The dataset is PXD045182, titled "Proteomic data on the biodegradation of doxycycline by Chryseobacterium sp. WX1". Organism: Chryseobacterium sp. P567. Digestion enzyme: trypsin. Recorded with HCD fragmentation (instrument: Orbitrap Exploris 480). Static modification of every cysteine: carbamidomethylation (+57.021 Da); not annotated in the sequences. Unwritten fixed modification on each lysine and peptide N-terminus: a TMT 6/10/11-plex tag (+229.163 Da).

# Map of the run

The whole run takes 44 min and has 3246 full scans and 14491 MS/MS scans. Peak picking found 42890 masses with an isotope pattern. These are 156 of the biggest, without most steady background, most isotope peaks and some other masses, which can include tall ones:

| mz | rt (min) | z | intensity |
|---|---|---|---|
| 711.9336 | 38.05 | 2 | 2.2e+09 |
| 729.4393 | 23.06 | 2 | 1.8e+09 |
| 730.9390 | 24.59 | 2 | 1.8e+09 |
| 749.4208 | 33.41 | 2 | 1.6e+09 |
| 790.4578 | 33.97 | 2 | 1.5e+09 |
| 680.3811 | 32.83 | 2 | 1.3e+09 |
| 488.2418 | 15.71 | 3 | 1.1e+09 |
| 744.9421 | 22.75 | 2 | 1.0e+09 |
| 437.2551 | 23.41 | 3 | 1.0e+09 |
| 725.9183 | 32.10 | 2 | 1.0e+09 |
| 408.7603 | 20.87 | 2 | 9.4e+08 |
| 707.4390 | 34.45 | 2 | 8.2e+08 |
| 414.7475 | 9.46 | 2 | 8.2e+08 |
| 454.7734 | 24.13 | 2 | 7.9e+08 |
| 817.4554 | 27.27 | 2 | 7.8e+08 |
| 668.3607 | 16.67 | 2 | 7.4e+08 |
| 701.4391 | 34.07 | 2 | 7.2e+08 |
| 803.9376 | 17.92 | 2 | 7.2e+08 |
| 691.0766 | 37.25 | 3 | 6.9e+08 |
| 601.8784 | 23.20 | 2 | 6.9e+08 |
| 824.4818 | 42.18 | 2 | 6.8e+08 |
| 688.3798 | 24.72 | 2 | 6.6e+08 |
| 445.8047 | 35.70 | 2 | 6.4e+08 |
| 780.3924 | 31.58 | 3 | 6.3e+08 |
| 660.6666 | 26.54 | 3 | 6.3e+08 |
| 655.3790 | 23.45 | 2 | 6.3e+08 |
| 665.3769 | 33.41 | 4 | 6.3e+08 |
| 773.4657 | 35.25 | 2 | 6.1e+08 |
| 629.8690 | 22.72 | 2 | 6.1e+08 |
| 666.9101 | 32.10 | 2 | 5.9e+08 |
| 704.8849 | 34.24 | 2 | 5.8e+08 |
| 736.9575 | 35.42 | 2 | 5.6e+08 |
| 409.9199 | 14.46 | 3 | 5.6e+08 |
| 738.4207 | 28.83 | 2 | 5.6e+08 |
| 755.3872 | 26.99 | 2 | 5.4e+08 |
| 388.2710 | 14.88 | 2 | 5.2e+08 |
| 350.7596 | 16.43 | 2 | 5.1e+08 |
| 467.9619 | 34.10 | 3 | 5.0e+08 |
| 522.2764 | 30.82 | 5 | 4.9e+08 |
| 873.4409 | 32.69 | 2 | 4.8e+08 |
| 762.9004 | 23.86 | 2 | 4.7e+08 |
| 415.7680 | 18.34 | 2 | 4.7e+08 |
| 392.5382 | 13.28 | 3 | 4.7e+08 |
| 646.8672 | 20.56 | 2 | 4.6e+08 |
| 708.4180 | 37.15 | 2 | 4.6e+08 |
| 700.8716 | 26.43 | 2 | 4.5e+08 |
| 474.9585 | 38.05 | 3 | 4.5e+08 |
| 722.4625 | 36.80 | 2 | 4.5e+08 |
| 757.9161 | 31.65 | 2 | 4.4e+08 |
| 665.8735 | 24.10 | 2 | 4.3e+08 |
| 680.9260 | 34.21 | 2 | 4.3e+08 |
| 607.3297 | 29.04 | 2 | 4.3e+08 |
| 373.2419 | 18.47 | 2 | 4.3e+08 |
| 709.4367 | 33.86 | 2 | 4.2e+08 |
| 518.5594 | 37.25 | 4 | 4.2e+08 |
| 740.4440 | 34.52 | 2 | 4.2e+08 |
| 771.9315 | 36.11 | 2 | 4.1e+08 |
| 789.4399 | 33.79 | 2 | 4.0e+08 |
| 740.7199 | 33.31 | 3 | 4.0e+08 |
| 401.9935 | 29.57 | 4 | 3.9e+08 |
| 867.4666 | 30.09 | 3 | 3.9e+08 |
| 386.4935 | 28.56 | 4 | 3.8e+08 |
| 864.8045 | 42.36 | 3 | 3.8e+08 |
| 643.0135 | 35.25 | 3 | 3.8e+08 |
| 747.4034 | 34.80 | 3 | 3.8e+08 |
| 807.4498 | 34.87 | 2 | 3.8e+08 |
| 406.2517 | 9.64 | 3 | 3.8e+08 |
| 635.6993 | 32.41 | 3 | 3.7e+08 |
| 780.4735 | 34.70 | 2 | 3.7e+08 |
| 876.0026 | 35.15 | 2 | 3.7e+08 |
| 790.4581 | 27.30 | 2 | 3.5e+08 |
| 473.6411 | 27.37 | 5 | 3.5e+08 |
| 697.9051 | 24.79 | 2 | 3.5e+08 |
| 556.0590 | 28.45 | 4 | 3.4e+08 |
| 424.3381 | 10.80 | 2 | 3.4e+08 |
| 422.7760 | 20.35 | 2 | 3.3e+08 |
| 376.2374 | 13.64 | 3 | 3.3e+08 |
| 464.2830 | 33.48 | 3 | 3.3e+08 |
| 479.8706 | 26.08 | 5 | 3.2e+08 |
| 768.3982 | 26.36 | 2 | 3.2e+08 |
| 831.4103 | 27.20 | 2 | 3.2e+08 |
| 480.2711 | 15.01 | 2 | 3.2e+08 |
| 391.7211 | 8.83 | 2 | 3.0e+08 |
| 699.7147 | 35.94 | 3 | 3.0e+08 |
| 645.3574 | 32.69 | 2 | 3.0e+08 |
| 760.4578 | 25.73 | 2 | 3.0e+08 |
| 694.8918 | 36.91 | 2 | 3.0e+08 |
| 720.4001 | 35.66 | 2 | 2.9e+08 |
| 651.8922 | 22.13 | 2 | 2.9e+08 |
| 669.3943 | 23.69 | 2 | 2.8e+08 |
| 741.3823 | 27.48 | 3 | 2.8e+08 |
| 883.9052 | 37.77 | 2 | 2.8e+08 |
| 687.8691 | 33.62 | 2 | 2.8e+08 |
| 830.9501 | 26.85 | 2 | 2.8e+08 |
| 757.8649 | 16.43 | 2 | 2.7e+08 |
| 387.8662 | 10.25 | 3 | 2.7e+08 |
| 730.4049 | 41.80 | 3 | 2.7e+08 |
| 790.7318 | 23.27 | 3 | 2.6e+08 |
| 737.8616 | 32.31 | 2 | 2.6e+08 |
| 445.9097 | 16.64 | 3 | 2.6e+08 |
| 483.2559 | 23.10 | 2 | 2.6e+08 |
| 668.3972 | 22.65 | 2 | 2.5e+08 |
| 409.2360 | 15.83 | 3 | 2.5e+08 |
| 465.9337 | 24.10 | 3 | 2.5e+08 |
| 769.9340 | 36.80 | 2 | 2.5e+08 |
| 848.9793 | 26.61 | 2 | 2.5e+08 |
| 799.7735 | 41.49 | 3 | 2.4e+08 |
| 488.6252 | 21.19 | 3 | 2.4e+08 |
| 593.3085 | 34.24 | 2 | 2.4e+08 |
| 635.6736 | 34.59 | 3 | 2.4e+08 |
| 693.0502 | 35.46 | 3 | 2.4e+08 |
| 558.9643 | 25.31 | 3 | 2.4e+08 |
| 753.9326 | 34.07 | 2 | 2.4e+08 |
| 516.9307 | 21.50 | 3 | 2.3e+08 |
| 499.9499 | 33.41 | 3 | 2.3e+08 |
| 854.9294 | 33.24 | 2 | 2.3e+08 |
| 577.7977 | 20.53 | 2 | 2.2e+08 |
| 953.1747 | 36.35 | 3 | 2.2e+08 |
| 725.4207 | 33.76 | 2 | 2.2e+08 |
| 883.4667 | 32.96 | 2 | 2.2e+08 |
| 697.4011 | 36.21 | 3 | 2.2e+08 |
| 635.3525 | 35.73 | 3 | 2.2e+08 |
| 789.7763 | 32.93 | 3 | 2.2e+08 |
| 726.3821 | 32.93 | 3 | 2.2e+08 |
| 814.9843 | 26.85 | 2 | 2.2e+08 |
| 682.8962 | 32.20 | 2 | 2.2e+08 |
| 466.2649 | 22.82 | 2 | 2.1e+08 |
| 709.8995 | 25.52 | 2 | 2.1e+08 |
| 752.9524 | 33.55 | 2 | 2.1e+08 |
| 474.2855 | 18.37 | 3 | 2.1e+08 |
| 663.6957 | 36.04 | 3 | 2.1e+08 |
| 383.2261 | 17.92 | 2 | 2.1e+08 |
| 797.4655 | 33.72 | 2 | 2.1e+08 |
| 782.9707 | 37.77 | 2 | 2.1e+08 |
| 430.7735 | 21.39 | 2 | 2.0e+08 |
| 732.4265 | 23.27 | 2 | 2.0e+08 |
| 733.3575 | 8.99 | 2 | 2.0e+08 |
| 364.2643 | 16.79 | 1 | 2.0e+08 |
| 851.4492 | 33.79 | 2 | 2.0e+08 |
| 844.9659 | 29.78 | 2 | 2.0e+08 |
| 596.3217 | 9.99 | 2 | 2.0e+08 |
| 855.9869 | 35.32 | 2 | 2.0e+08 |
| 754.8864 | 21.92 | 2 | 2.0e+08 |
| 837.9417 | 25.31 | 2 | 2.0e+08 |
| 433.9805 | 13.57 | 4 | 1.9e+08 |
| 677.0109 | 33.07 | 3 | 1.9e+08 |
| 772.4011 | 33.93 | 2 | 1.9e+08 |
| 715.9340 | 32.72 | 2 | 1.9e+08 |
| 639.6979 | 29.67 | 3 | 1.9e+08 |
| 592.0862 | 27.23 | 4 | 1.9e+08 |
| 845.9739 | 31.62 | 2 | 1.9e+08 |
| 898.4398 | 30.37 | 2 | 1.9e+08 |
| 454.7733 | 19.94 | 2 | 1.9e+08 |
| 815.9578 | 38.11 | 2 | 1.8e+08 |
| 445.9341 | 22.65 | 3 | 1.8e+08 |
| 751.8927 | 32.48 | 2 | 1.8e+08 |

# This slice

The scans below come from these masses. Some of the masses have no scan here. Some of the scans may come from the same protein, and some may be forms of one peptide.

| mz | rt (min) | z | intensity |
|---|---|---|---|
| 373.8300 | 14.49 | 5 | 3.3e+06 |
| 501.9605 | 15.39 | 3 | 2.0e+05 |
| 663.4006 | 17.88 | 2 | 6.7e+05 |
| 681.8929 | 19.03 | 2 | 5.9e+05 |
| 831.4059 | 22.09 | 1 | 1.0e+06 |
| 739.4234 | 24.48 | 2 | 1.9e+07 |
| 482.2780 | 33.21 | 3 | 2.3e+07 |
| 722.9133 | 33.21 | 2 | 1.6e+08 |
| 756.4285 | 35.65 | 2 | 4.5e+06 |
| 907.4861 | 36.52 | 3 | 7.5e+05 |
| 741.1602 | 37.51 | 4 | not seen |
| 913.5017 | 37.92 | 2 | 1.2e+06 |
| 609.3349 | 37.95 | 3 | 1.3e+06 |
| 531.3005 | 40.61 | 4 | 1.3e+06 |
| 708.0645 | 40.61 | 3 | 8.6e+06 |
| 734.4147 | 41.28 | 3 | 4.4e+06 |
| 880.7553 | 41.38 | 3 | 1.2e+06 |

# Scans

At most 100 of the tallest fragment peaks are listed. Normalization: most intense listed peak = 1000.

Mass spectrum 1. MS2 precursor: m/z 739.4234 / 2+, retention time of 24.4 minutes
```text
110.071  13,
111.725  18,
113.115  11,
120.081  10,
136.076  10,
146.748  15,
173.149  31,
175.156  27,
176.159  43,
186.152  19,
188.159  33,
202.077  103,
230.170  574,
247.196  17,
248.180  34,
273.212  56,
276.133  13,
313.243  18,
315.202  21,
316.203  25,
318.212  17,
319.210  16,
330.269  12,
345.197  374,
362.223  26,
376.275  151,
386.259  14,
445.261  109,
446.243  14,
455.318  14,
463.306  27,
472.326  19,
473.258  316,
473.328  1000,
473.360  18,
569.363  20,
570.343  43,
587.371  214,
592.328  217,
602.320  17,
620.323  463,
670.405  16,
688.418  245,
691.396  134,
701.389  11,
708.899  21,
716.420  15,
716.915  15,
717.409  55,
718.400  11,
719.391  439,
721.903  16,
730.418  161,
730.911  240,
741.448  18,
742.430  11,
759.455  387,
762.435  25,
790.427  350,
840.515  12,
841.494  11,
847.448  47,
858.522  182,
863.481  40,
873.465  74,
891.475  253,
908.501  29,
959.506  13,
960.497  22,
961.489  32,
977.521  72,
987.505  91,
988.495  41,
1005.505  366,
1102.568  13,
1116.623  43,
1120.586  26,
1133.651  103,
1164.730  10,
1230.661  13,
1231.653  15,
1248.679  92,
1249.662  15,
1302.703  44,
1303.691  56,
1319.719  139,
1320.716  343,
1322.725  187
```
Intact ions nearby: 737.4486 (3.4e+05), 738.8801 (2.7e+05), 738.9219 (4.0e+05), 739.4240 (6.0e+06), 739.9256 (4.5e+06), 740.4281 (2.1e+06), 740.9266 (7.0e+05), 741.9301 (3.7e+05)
Peak labels:
376.275  y1
473.328  y2
587.371  y3
688.418  y4
759.455  y5
858.522  y6
1133.651  y8
345.197  b1
473.258  b2
620.323  b3
719.391  b4
790.427  b5
891.475  b6
1102.568  b8
455.318  y2-H2O
569.363  y3-H2O
570.343  y3-NH3
670.405  y4-H2O
741.448  y5-H2O
742.430  y5-NH3
840.515  y6-H2O
841.494  y6-NH3
1116.623  y8-NH3
873.465  b6-H2O
987.505  b7-H2O
988.495  b7-NH3
445.261  a2
592.328  a3
691.396  a4
762.435  a5
863.481  a6
730.418  prec-H2O(2+)
730.911  prec-NH3(2+)
276.133  int. QF
446.243  int. QFVA
120.081  F immonium
230.170  cleaved tag
Peptide matches: {"DQFVATNPK": "99%"}
From: Glycine--tRNA ligase (glyQS, A0A411DRF4, Chryseobacterium indologenes)

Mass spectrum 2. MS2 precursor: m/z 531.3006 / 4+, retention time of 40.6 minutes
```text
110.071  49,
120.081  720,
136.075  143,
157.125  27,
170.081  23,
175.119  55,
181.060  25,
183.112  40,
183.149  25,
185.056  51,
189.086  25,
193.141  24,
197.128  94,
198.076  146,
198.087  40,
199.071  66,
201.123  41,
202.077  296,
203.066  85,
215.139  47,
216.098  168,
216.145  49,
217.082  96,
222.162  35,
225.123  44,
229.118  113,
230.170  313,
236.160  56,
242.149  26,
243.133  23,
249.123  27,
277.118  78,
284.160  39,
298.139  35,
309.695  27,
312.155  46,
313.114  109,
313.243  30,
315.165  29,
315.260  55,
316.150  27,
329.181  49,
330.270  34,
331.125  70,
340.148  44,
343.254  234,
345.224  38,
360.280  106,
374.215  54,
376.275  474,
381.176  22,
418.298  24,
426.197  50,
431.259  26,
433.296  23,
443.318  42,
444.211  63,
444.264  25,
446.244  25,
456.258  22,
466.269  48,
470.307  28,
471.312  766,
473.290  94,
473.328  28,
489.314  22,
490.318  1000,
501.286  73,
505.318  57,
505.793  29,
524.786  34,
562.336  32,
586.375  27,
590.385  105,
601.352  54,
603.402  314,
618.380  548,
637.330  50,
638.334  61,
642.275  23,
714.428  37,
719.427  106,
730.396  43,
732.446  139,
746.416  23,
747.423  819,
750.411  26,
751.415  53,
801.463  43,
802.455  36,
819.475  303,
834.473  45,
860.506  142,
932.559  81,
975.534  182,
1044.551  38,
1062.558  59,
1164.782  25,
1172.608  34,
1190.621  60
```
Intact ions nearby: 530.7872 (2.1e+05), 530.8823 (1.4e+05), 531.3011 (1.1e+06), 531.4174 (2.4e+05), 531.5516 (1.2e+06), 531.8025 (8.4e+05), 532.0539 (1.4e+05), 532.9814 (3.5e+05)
Peak labels:
376.275  y1
490.318  y2
603.402  y3
732.446  y4
819.475  y5
932.559  y6
343.254  b1
471.312  b2
618.380  b3
747.423  b4
860.506  b5
975.534  b6
1062.558  b7
1190.621  b8
473.290  y2-NH3
586.375  y3-NH3
714.428  y4-H2O
801.463  y5-H2O
802.455  y5-NH3
601.352  b3-NH3
730.396  b4-NH3
1044.551  b7-H2O
1172.608  b8-H2O
315.260  a1
443.318  a2
590.385  a3
719.427  a4
183.112  int. LS-H2O
185.056  int. DS-H2O
189.086  int. SE-CO
198.087  int. SQ-H2O
199.071  int. SE-H2O
201.123  int. LS
203.066  int. DS
215.139  int. EL-CO
216.098  int. SQ
217.082  int. SE
225.123  int. EL-H2O
229.118  int. LD
242.149  int. QL
243.133  int. EL
249.123  int. FE-CO
277.118  int. FE
298.139  int. LDS-H2O
313.114  int. DSQ-H2O
316.150  int. LDS
329.181  int. SQL
331.125  int. DSQ
444.211  int. LDSQ
120.081  F immonium
230.170  cleaved tag
Peptide matches: {"IQFELDSQLSEINK": "99%"}
From: Serine--tRNA ligase (EU348_13285, A0A411DP65, Chryseobacterium indologenes)

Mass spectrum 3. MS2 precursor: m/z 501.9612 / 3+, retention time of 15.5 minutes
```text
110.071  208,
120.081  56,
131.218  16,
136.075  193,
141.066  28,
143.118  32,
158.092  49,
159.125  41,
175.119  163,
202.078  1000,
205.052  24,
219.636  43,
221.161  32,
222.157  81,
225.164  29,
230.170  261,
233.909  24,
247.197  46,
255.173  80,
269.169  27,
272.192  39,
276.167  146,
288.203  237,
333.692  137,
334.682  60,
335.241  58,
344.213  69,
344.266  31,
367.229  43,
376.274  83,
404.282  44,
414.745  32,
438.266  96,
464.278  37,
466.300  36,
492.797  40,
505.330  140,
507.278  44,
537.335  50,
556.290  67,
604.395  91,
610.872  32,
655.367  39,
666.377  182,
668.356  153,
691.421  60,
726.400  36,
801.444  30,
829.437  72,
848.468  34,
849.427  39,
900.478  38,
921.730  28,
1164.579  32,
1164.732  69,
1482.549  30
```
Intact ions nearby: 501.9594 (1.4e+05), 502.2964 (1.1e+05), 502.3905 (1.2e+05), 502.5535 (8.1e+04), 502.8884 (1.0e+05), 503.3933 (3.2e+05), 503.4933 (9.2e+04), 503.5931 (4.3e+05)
Peak labels:
376.274  y1
604.395  y3
691.421  y4
367.229  b1
438.266  b2
219.636  b2(2+)
537.335  b3
269.169  b3(2+)
666.377  b4
333.692  b4(2+)
900.478  b6
507.278  b7(2+)
556.290  b8-NH3(2+)
110.071  H immonium
120.081  F immonium
230.170  cleaved tag
Peptide matches: {"HAVEFSIN[+0.9840]K": "80%", "HAVEFSINK selected as M+1": "10%"}
The 1 Da shift has two readings: isotope or deamidation.
From: a variant or close relative of N-acetyl-alpha-D-glucosaminyl L-malate synthase BshA (bshA, A0A411DSF2, Chryseobacterium indologenes)

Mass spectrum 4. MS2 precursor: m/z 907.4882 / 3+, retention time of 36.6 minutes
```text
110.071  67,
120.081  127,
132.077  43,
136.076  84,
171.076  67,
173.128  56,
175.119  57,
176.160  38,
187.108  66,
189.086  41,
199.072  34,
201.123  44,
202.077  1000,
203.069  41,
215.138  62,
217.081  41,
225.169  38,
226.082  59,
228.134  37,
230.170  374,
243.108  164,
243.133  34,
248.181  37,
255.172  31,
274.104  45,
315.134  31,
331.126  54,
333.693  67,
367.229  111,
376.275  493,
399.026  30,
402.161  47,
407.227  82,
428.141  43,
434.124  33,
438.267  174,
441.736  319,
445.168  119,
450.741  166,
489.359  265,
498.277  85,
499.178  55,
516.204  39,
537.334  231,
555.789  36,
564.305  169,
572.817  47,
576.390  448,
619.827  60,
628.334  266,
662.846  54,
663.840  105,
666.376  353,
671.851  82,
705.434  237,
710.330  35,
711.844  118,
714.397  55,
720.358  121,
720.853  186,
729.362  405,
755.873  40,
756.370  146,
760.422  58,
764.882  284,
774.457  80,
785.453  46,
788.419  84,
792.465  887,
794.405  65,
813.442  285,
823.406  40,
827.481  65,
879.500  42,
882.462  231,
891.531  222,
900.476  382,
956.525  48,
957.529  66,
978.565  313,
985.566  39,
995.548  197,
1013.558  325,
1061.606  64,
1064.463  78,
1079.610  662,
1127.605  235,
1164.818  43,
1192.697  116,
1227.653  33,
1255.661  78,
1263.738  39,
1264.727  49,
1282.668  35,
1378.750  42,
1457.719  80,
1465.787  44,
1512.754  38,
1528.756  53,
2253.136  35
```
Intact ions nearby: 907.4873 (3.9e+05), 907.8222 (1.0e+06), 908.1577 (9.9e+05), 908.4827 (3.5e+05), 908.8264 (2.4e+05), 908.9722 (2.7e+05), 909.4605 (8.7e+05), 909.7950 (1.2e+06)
Peak labels:
376.275  y1
489.359  y2
576.390  y3
705.434  y4
792.465  y5
891.531  y6
978.565  y7
1079.610  y8
1192.697  y9
1263.738  y10
1378.750  y11
1465.787  y12
367.229  b1
438.267  b2
537.334  b3
666.376  b4
333.693  b4(2+)
813.442  b5
407.227  b5(2+)
900.476  b6
450.741  b6(2+)
1013.558  b7
1127.605  b8
564.305  b8(2+)
1255.661  b9
628.334  b9(2+)
671.851  b10(2+)
1457.719  b11
729.362  b11(2+)
1528.756  b12
764.882  b12(2+)
774.457  y5-H2O
1061.606  y8-H2O
788.419  y13-H2O(2+)
882.462  b6-H2O
441.736  b6-H2O(2+)
995.548  b7-H2O
498.277  b7-H2O(2+)
555.789  b8-NH3(2+)
619.827  b9-NH3(2+)
662.846  b10-H2O(2+)
720.358  b11-H2O(2+)
720.853  b11-NH3(2+)
755.873  b12-H2O(2+)
756.370  b12-NH3(2+)
785.453  a5
985.566  a7
171.076  int. TS-H2O
173.128  int. SI-CO
187.108  int. SV
189.086  int. TS
199.072  int. SE-H2O
201.123  int. SI
215.138  int. IT
217.081  int. SE
228.134  int. IN
243.108  int. NQ
274.104  int. SDA
331.126  int. QSD
402.161  int. QSDA
445.168  int. NQSD
110.071  H immonium
120.081  F immonium
230.170  cleaved tag
Peptide matches: {"HAVEFSINQSDAITSVSESLK": "99%"}
From: N-acetyl-alpha-D-glucosaminyl L-malate synthase BshA (bshA, A0A411DSF2, Chryseobacterium indologenes)

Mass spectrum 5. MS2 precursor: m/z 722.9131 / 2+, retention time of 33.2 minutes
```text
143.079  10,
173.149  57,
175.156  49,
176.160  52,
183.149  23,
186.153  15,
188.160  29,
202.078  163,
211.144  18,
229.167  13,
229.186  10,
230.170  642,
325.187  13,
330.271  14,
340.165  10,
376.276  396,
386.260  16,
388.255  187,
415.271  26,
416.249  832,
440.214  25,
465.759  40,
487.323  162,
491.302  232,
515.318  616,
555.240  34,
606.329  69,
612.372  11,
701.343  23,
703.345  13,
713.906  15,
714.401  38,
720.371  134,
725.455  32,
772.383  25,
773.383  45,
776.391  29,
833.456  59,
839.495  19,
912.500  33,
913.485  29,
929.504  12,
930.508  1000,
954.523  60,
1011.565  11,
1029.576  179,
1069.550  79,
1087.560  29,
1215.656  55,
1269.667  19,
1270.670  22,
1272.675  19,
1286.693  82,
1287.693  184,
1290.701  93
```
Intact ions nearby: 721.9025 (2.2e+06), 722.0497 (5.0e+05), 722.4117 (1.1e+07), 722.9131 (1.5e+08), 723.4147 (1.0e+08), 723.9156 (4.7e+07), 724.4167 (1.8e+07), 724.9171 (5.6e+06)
Peak labels:
376.276  y1
491.302  y2
606.329  y3
720.371  y4
833.456  y5
930.508  y6
465.759  y6(2+)
1029.576  y7
416.249  b1
515.318  b2
612.372  b3
725.455  b4
839.495  b5
954.523  b6
1069.550  b7
703.345  y4-NH3
912.500  y6-H2O
913.485  y6-NH3
1011.565  y7-H2O
388.255  a1
487.323  a2
713.906  prec-H2O(2+)
714.401  prec-NH3(2+)
183.149  int. PL-CO
211.144  int. PL
325.187  int. PLN
440.214  int. PLND
555.240  int. PLNDD
230.170  cleaved tag
Peptide matches: {"WVPLNDDK": "99%"}
From: 6-phosphogluconolactonase (pgl, A0A411DHE2, Chryseobacterium indologenes)

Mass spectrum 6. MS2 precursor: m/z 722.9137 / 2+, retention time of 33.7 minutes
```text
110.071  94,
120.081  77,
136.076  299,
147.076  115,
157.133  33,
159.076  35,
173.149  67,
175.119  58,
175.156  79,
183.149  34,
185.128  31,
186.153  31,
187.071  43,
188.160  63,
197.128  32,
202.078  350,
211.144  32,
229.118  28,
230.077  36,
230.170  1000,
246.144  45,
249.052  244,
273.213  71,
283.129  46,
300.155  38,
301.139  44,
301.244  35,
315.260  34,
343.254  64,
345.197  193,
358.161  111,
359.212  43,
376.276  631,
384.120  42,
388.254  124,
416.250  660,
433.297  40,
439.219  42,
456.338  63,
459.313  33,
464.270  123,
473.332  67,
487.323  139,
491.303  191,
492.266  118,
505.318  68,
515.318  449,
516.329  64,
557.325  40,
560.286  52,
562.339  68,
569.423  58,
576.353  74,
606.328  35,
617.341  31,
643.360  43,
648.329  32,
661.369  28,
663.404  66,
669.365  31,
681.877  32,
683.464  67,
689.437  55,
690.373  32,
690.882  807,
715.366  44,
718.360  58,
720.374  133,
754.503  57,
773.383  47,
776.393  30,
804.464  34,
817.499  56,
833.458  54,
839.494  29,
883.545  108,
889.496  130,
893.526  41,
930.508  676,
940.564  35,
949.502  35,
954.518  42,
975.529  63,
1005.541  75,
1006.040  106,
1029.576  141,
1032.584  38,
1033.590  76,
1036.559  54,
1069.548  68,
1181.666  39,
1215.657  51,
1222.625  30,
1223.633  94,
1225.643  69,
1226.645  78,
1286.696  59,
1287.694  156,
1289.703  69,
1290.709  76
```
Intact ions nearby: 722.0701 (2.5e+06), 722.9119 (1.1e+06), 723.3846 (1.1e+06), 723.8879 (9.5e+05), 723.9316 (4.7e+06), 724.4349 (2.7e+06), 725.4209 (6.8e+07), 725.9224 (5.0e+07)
The same precursor as scan 5. Recurring here: scan 5's b7, y1, y2, y3, y4, y5, y6 and y7.
Peak labels:
376.276  y1
491.303  y2
606.328  y3
720.374  y4
833.458  y5
930.508  y6
1029.576  y7
416.250  b1
515.318  b2
839.494  b5
954.518  b6
1069.548  b7
388.254  a1
487.323  a2
230.170  cleaved tag
Peptide matches: {"WVPLNDDK": "99%"}
From: 6-phosphogluconolactonase (pgl, A0A411DHE2, Chryseobacterium indologenes)

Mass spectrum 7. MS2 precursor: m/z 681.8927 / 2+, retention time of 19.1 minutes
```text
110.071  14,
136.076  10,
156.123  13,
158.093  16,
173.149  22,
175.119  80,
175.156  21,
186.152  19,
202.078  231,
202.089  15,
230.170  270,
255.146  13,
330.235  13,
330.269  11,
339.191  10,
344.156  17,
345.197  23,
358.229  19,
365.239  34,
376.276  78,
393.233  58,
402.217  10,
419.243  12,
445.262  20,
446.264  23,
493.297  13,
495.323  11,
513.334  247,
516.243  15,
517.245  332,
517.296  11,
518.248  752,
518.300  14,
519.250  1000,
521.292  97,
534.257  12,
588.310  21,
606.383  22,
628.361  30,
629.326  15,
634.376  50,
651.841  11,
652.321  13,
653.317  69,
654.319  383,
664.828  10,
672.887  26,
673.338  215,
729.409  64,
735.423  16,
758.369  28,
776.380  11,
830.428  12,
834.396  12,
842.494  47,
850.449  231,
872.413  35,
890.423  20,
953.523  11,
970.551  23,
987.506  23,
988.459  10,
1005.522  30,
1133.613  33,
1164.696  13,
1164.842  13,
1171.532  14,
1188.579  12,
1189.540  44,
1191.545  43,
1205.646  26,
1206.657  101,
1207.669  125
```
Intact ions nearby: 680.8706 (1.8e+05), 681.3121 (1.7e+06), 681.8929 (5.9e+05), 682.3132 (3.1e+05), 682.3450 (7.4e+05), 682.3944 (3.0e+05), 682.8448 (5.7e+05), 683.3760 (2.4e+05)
Peak labels:
376.276  y1
513.334  y2
628.361  y3
729.409  y4
842.494  y5
970.551  y6
393.233  b1
521.292  b2
634.376  b3
735.423  b4
850.449  b5
987.506  b6
495.323  y2-H2O
953.523  y6-NH3
365.239  a1
493.297  a2
606.383  a3
672.887  prec-H2O(2+)
110.071  H immonium
136.076  Y immonium
230.170  cleaved tag
Peptide matches: {"YQITN[+0.9840]HK": "99%"}
From: DUF1579 domain-containing protein (EU348_19245, A0A411DS50, Chryseobacterium indologenes)

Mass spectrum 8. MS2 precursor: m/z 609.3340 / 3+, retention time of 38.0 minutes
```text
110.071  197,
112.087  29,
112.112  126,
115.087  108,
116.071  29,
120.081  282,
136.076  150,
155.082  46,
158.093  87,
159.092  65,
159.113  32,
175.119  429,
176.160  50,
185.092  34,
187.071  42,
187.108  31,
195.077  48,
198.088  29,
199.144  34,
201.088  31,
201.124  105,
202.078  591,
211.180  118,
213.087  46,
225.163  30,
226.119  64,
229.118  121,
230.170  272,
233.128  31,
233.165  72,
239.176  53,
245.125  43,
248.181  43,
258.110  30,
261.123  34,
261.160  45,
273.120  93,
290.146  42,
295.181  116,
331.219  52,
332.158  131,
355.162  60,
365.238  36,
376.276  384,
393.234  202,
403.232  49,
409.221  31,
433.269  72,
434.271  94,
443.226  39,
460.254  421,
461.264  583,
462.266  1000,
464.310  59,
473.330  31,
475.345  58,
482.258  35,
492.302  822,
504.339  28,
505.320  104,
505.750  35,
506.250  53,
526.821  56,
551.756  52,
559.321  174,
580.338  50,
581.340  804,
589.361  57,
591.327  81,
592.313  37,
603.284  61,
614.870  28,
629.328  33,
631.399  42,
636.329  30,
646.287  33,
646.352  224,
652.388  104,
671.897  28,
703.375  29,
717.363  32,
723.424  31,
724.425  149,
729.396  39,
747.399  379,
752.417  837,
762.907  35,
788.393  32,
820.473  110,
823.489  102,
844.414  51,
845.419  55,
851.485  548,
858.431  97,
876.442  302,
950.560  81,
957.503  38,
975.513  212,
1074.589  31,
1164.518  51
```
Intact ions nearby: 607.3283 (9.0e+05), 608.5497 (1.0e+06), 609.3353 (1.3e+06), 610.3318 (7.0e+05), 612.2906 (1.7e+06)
Peak labels:
175.119  y1
290.146  y2
403.232  y3
460.254  y4
559.321  y5
646.352  y6
747.399  y7
876.442  y8
975.513  y9
1074.589  y10
393.234  b1
492.302  b2
589.361  b3
752.417  b4
851.485  b5
950.560  b6
158.093  y1-NH3
273.120  y2-NH3
443.226  y4-NH3
629.328  y6-NH3
729.396  y7-H2O
858.431  y8-H2O
957.503  y9-H2O
365.238  a1
464.310  a2
724.425  a4
823.489  a5
159.113  int. SV-CO
187.108  int. SV
199.144  int. VV
201.124  int. VE-CO
229.118  int. VE
233.128  int. PY-CO
261.123  int. PY
112.087  R-NH3 immonium
136.076  Y immonium
230.170  cleaved tag
Peptide matches: {"YVPYVVETSVGLDR": "99%"}
From: Glycine--tRNA ligase (glyQS, A0A411DRF4, Chryseobacterium indologenes)

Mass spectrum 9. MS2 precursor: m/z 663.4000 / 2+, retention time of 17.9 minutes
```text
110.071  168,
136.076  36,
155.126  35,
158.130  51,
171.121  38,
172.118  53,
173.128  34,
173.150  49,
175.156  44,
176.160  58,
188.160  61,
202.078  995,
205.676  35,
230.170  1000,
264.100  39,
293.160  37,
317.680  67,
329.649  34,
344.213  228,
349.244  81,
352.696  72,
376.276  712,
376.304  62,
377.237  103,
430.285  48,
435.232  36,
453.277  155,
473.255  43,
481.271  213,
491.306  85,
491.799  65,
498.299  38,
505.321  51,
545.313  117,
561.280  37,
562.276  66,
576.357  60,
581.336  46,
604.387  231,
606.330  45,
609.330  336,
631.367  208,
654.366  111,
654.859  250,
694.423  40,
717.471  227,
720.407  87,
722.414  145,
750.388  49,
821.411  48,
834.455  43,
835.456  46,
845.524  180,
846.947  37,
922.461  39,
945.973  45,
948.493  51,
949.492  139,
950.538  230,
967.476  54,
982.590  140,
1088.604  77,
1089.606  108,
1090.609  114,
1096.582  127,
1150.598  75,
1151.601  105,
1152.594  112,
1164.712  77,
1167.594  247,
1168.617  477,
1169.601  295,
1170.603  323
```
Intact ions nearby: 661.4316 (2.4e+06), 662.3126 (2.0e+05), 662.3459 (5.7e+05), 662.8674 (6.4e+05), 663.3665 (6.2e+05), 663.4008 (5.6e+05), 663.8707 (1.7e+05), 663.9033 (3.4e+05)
Peak labels:
376.276  y1
491.306  y2
604.387  y3
717.471  y4
845.524  y5
982.590  y6
491.799  y6(2+)
344.213  b1
481.271  b2
609.330  b3
722.414  b4
453.277  a2
581.336  a3
694.423  a4
110.071  H immonium
230.170  cleaved tag
Peptide matches: {"NHQILDK": "98%"}
From: Acyl transferase (AOB46_20190, A0A0N0IU36, Chryseobacterium indologenes)

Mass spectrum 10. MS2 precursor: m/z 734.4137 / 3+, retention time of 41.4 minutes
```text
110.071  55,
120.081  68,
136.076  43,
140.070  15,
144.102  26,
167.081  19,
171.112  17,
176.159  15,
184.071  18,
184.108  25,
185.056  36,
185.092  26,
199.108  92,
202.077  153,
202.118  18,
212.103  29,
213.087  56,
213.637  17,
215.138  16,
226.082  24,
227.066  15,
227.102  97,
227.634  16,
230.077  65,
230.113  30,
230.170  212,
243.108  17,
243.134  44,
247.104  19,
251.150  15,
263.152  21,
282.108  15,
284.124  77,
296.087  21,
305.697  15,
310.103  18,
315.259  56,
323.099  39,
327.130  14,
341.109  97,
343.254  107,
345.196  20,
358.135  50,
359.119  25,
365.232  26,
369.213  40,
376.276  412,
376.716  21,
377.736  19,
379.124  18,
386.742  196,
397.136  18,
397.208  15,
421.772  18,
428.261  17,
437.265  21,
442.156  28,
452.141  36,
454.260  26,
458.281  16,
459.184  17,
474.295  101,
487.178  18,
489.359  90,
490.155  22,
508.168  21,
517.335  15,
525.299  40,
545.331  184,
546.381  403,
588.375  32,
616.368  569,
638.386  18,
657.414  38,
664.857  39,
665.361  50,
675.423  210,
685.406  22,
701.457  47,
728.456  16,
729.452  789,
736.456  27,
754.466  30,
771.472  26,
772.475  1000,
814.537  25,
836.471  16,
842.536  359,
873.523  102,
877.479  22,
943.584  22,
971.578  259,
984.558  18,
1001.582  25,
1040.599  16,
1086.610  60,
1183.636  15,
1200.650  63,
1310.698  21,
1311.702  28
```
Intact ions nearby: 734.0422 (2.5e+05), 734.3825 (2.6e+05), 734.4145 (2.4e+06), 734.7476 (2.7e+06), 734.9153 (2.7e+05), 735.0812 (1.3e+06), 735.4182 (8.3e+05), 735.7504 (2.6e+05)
Peak labels:
376.276  y1
489.359  y2
546.381  y3
675.423  y4
772.475  y5
386.742  y5(2+)
873.523  y6
437.265  y6(2+)
1001.582  y7
343.254  b1
474.295  b2
545.331  b3
616.368  b4
729.452  b5
842.536  b6
971.578  b7
1086.610  b8
1200.650  b9
657.414  y4-H2O
754.466  y5-H2O
377.736  y5-H2O(2+)
428.261  y6-H2O(2+)
984.558  y7-NH3
1310.698  b10-H2O
315.259  a1
517.335  a3
588.375  a4
701.457  a5
814.537  a6
943.584  a7
171.112  int. GI
199.108  int. TP
202.118  int. QT-CO
212.103  int. QT-H2O
215.138  int. LE-CO
227.102  int. PE
230.077  int. N[+0.9840]N
230.113  int. QT
243.108  int. NQ
243.134  int. LE
284.124  int. PEG
341.109  int. EN[+0.9840]N-H2O
358.135  int. N[+0.9840]NQ
359.119  int. EN[+0.9840]N
397.208  int. PEGI
459.184  int. N[+0.9840]NQT
487.178  int. EN[+0.9840]NQ
230.170  cleaved tag
1311.702  b10-H2O iso1
Peptide matches: {"IMAALLEN[+0.9840]NQTPEGIK": "85%", "IMAALLENN[+0.9840]QTPEGIK": "15%"}
Same sequence; the site is what is uncertain.
From: Serine--tRNA ligase (EU348_13285, A0A411DP65, Chryseobacterium indologenes)

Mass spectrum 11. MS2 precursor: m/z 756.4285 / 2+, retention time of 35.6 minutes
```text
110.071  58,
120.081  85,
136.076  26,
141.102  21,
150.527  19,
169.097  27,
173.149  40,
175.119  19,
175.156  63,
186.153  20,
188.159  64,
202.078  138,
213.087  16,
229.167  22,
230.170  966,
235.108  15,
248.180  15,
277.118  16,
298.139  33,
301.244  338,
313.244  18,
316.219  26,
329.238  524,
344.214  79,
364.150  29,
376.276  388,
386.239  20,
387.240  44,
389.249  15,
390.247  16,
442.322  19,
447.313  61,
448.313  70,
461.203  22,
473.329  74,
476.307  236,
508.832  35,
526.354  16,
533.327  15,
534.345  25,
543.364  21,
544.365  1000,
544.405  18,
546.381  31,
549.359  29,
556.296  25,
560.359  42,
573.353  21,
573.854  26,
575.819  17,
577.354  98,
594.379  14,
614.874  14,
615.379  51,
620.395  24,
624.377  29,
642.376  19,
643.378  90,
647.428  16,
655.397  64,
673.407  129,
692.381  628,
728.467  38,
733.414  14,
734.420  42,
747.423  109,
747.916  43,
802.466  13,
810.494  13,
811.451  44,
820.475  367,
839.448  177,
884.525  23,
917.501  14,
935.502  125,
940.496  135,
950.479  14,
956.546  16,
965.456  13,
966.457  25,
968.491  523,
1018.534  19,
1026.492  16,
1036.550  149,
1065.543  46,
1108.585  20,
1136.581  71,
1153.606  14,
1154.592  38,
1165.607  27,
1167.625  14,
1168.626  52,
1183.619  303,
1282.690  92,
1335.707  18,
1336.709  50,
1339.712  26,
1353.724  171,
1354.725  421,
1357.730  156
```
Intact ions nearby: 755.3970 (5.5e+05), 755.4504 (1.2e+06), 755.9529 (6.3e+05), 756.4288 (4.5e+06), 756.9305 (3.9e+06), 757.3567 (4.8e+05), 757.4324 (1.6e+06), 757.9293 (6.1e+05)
Peak labels:
376.276  y1
447.313  y2
544.365  y3
673.407  y4
820.475  y5
935.502  y6
1036.550  y7
1183.619  y8
329.238  b1
476.307  b2
577.354  b3
692.381  b4
839.448  b5
968.491  b6
1065.543  b7
1136.581  b8
526.354  y3-H2O
655.397  y4-H2O
802.466  y5-H2O
1018.534  y7-H2O
1165.607  y8-H2O
950.479  b6-H2O
301.244  a1
448.313  a2
549.359  a3
811.451  a5
940.496  a6
1108.585  a8
747.423  prec-H2O(2+)
747.916  prec-NH3(2+)
141.102  int. PA-CO
169.097  int. PA
277.118  int. FE
298.139  int. EPA
364.150  int. FTD
120.081  F immonium
230.170  cleaved tag
Peptide matches: {"VFTDFEPAK": "99%"}
From: Tricorn protease homolog (EU348_13715, A0A411DP80, Chryseobacterium indologenes)
Further peaks fit a co-eluting peptide: NPDFFDVAK, 2+, precursor 755.92. Ions: y3 546.381, b3 556.296, b6 965.456, y8 1167.625

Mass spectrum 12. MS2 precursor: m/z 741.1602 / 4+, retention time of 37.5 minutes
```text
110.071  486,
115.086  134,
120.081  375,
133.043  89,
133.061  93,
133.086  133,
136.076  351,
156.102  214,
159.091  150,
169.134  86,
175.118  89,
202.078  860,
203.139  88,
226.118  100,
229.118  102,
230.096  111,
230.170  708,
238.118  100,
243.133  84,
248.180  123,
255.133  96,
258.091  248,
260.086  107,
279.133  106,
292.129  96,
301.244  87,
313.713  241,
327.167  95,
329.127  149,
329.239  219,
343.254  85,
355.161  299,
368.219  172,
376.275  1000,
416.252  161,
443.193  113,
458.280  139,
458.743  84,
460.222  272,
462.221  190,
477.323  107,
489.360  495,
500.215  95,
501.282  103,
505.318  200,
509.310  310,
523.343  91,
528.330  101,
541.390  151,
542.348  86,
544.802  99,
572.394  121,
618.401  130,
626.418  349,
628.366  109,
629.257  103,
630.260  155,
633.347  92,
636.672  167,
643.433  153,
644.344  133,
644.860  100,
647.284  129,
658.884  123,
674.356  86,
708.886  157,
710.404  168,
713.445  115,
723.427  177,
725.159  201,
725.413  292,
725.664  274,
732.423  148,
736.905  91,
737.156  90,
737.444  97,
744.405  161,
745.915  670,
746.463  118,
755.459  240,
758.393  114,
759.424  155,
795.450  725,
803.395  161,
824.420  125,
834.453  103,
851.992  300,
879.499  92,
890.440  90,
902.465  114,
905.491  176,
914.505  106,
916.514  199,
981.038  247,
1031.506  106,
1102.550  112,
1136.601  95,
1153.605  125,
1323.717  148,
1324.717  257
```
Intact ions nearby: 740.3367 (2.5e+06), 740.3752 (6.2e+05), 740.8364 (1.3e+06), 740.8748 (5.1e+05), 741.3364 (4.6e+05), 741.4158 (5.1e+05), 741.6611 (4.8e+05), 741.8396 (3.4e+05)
Peak labels:
376.275  y1
489.360  y2
626.418  y3
313.713  y3(2+)
755.459  y4
501.282  y6(2+)
343.254  b1
528.330  b5(2+)
710.404  b8(2+)
745.915  b9(2+)
795.450  b10(2+)
851.992  b11(2+)
916.514  b12(2+)
981.038  b13(2+)
737.444  y4-H2O
725.159  prec-CH4SO(4+)
736.905  prec-NH3(4+)
110.071  H immonium
136.076  Y immonium
230.170  cleaved tag
725.413  prec-CH4SO(4+) iso1
725.664  prec-CH4SO(4+) iso2
737.156  prec-NH3(4+) iso1
Peptide matches: {"IEKPENSYAVLEEM[+15.9949]VEHIK": "98%"}
From: Serine--tRNA ligase (EU348_13285, A0A411DP65, Chryseobacterium indologenes)

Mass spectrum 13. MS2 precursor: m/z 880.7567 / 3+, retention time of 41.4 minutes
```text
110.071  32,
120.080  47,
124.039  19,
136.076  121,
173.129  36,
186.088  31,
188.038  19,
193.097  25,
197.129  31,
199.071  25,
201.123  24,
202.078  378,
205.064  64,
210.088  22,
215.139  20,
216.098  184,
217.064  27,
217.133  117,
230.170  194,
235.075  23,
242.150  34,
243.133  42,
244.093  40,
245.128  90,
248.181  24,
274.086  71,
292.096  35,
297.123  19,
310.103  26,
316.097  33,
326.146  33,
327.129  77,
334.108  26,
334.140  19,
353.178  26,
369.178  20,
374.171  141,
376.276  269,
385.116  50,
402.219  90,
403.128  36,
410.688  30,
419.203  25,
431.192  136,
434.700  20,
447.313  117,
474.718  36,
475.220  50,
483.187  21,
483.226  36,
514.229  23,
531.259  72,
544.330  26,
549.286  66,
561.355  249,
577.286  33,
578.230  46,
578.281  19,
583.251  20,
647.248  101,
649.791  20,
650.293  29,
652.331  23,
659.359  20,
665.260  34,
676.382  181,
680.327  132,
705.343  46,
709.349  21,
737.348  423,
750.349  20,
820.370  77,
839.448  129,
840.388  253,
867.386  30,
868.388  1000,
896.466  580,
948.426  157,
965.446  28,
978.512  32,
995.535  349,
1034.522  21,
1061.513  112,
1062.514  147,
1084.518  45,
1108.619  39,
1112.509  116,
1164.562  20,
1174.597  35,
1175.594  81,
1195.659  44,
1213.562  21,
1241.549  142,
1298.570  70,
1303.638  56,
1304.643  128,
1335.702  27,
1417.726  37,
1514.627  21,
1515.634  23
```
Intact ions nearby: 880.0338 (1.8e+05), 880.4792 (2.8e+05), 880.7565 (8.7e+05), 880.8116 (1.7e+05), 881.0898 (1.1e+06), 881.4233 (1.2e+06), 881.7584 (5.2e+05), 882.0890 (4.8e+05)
Peak labels:
376.276  y1
447.313  y2
561.355  y3
676.382  y4
839.448  y5
896.466  y6
995.535  y7
1108.619  y8
1195.659  y9
402.219  b2
549.286  b3
680.327  b4
737.348  b5
868.388  b6
965.446  b7
1112.509  b8
1241.549  b9
1298.570  b10
544.330  y3-NH3
659.359  y4-NH3
978.512  y7-NH3
1335.702  y11-CH4SO
1514.627  b12-H2O
652.331  a4
709.349  a5
840.388  a6
1084.518  a8
1213.562  a9
173.129  int. SI-CO
186.088  int. NA
201.123  int. SI
205.064  int. GM[+15.9949]
217.064  int. M[+15.9949]S-H2O
217.133  int. PF-CO
235.075  int. M[+15.9949]S
245.128  int. PF
274.086  int. GM[+15.9949]S-H2O
292.096  int. GM[+15.9949]S
316.097  int. EGM[+15.9949]-H2O
334.108  int. EGM[+15.9949]
334.140  int. FEG
374.171  int. PFE
431.192  int. PFEG
578.230  int. PFEGM[+15.9949]
665.260  int. PFEGM[+15.9949]S
120.080  F immonium
136.076  Y immonium
230.170  cleaved tag
1515.634  b12-H2O iso1
Peptide matches: {"GDFMGMPFEGM[+15.9949]SIVGYDNAK": "99%"}
From: DUF1579 domain-containing protein (EU348_19245, A0A411DS50, Chryseobacterium indologenes)

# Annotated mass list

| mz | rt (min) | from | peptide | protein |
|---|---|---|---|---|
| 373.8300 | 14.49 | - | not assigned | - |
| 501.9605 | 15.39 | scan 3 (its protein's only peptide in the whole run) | HAVEFSIN[+0.9840]K (uncertain) | a variant or close relative of bshA (rests on one peptide) |
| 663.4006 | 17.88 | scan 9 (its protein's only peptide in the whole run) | NHQILDK | Acyl transferase (A0A0N0IU36) (rests on one peptide) |
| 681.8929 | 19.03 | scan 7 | YQITN[+0.9840]HK | DUF1579 domain-containing protein (A0A411DS50) |
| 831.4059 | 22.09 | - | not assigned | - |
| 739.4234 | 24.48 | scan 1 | DQFVATNPK | glyQS |
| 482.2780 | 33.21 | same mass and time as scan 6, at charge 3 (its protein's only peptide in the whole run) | WVPLNDDK | pgl (rests on one peptide) |
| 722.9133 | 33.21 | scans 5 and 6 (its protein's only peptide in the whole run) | WVPLNDDK | pgl (rests on one peptide) |
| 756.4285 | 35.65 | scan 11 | VFTDFEPAK | Tricorn protease homolog (A0A411DP80) |
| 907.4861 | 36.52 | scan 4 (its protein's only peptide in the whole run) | HAVEFSINQSDAITSVSESLK | bshA (rests on one peptide) |
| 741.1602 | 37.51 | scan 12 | IEKPENSYAVLEEM[+15.9949]VEHIK | Serine--tRNA ligase (A0A411DP65) |
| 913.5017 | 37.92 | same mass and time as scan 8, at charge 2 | YVPYVVETSVGLDR | glyQS |
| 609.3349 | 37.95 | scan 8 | YVPYVVETSVGLDR | glyQS |
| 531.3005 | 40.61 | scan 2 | IQFELDSQLSEINK | Serine--tRNA ligase (A0A411DP65) |
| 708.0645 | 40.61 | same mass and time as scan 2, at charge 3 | IQFELDSQLSEINK | Serine--tRNA ligase (A0A411DP65) |
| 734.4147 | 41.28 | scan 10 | IMAALLEN[+0.9840]NQTPEGIK (site uncertain) | Serine--tRNA ligase (A0A411DP65) |
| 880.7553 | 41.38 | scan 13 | GDFMGMPFEGM[+15.9949]SIVGYDNAK | DUF1579 domain-containing protein (A0A411DS50) |

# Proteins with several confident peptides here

- Scans 1 and 8: 2 peptides of Glycine--tRNA ligase (glyQS, A0A411DRF4, Chryseobacterium indologenes). These scans cover residues 135-143 and 366-379 of its 513 residues.
- Scans 2, 10 and 12: 3 peptides of Serine--tRNA ligase (EU348_13285, A0A411DP65, Chryseobacterium indologenes). These scans cover residues 42-55, 291-309 and 392-407 of its 422 residues.
- Scans 3 and 4: 2 peptides of N-acetyl-alpha-D-glucosaminyl L-malate synthase BshA (bshA, A0A411DSF2, Chryseobacterium indologenes) or of its close relatives.
- Scans 7 and 13: 2 peptides of DUF1579 domain-containing protein (EU348_19245, A0A411DS50, Chryseobacterium indologenes). These scans cover residues 102-128 of its 213 residues.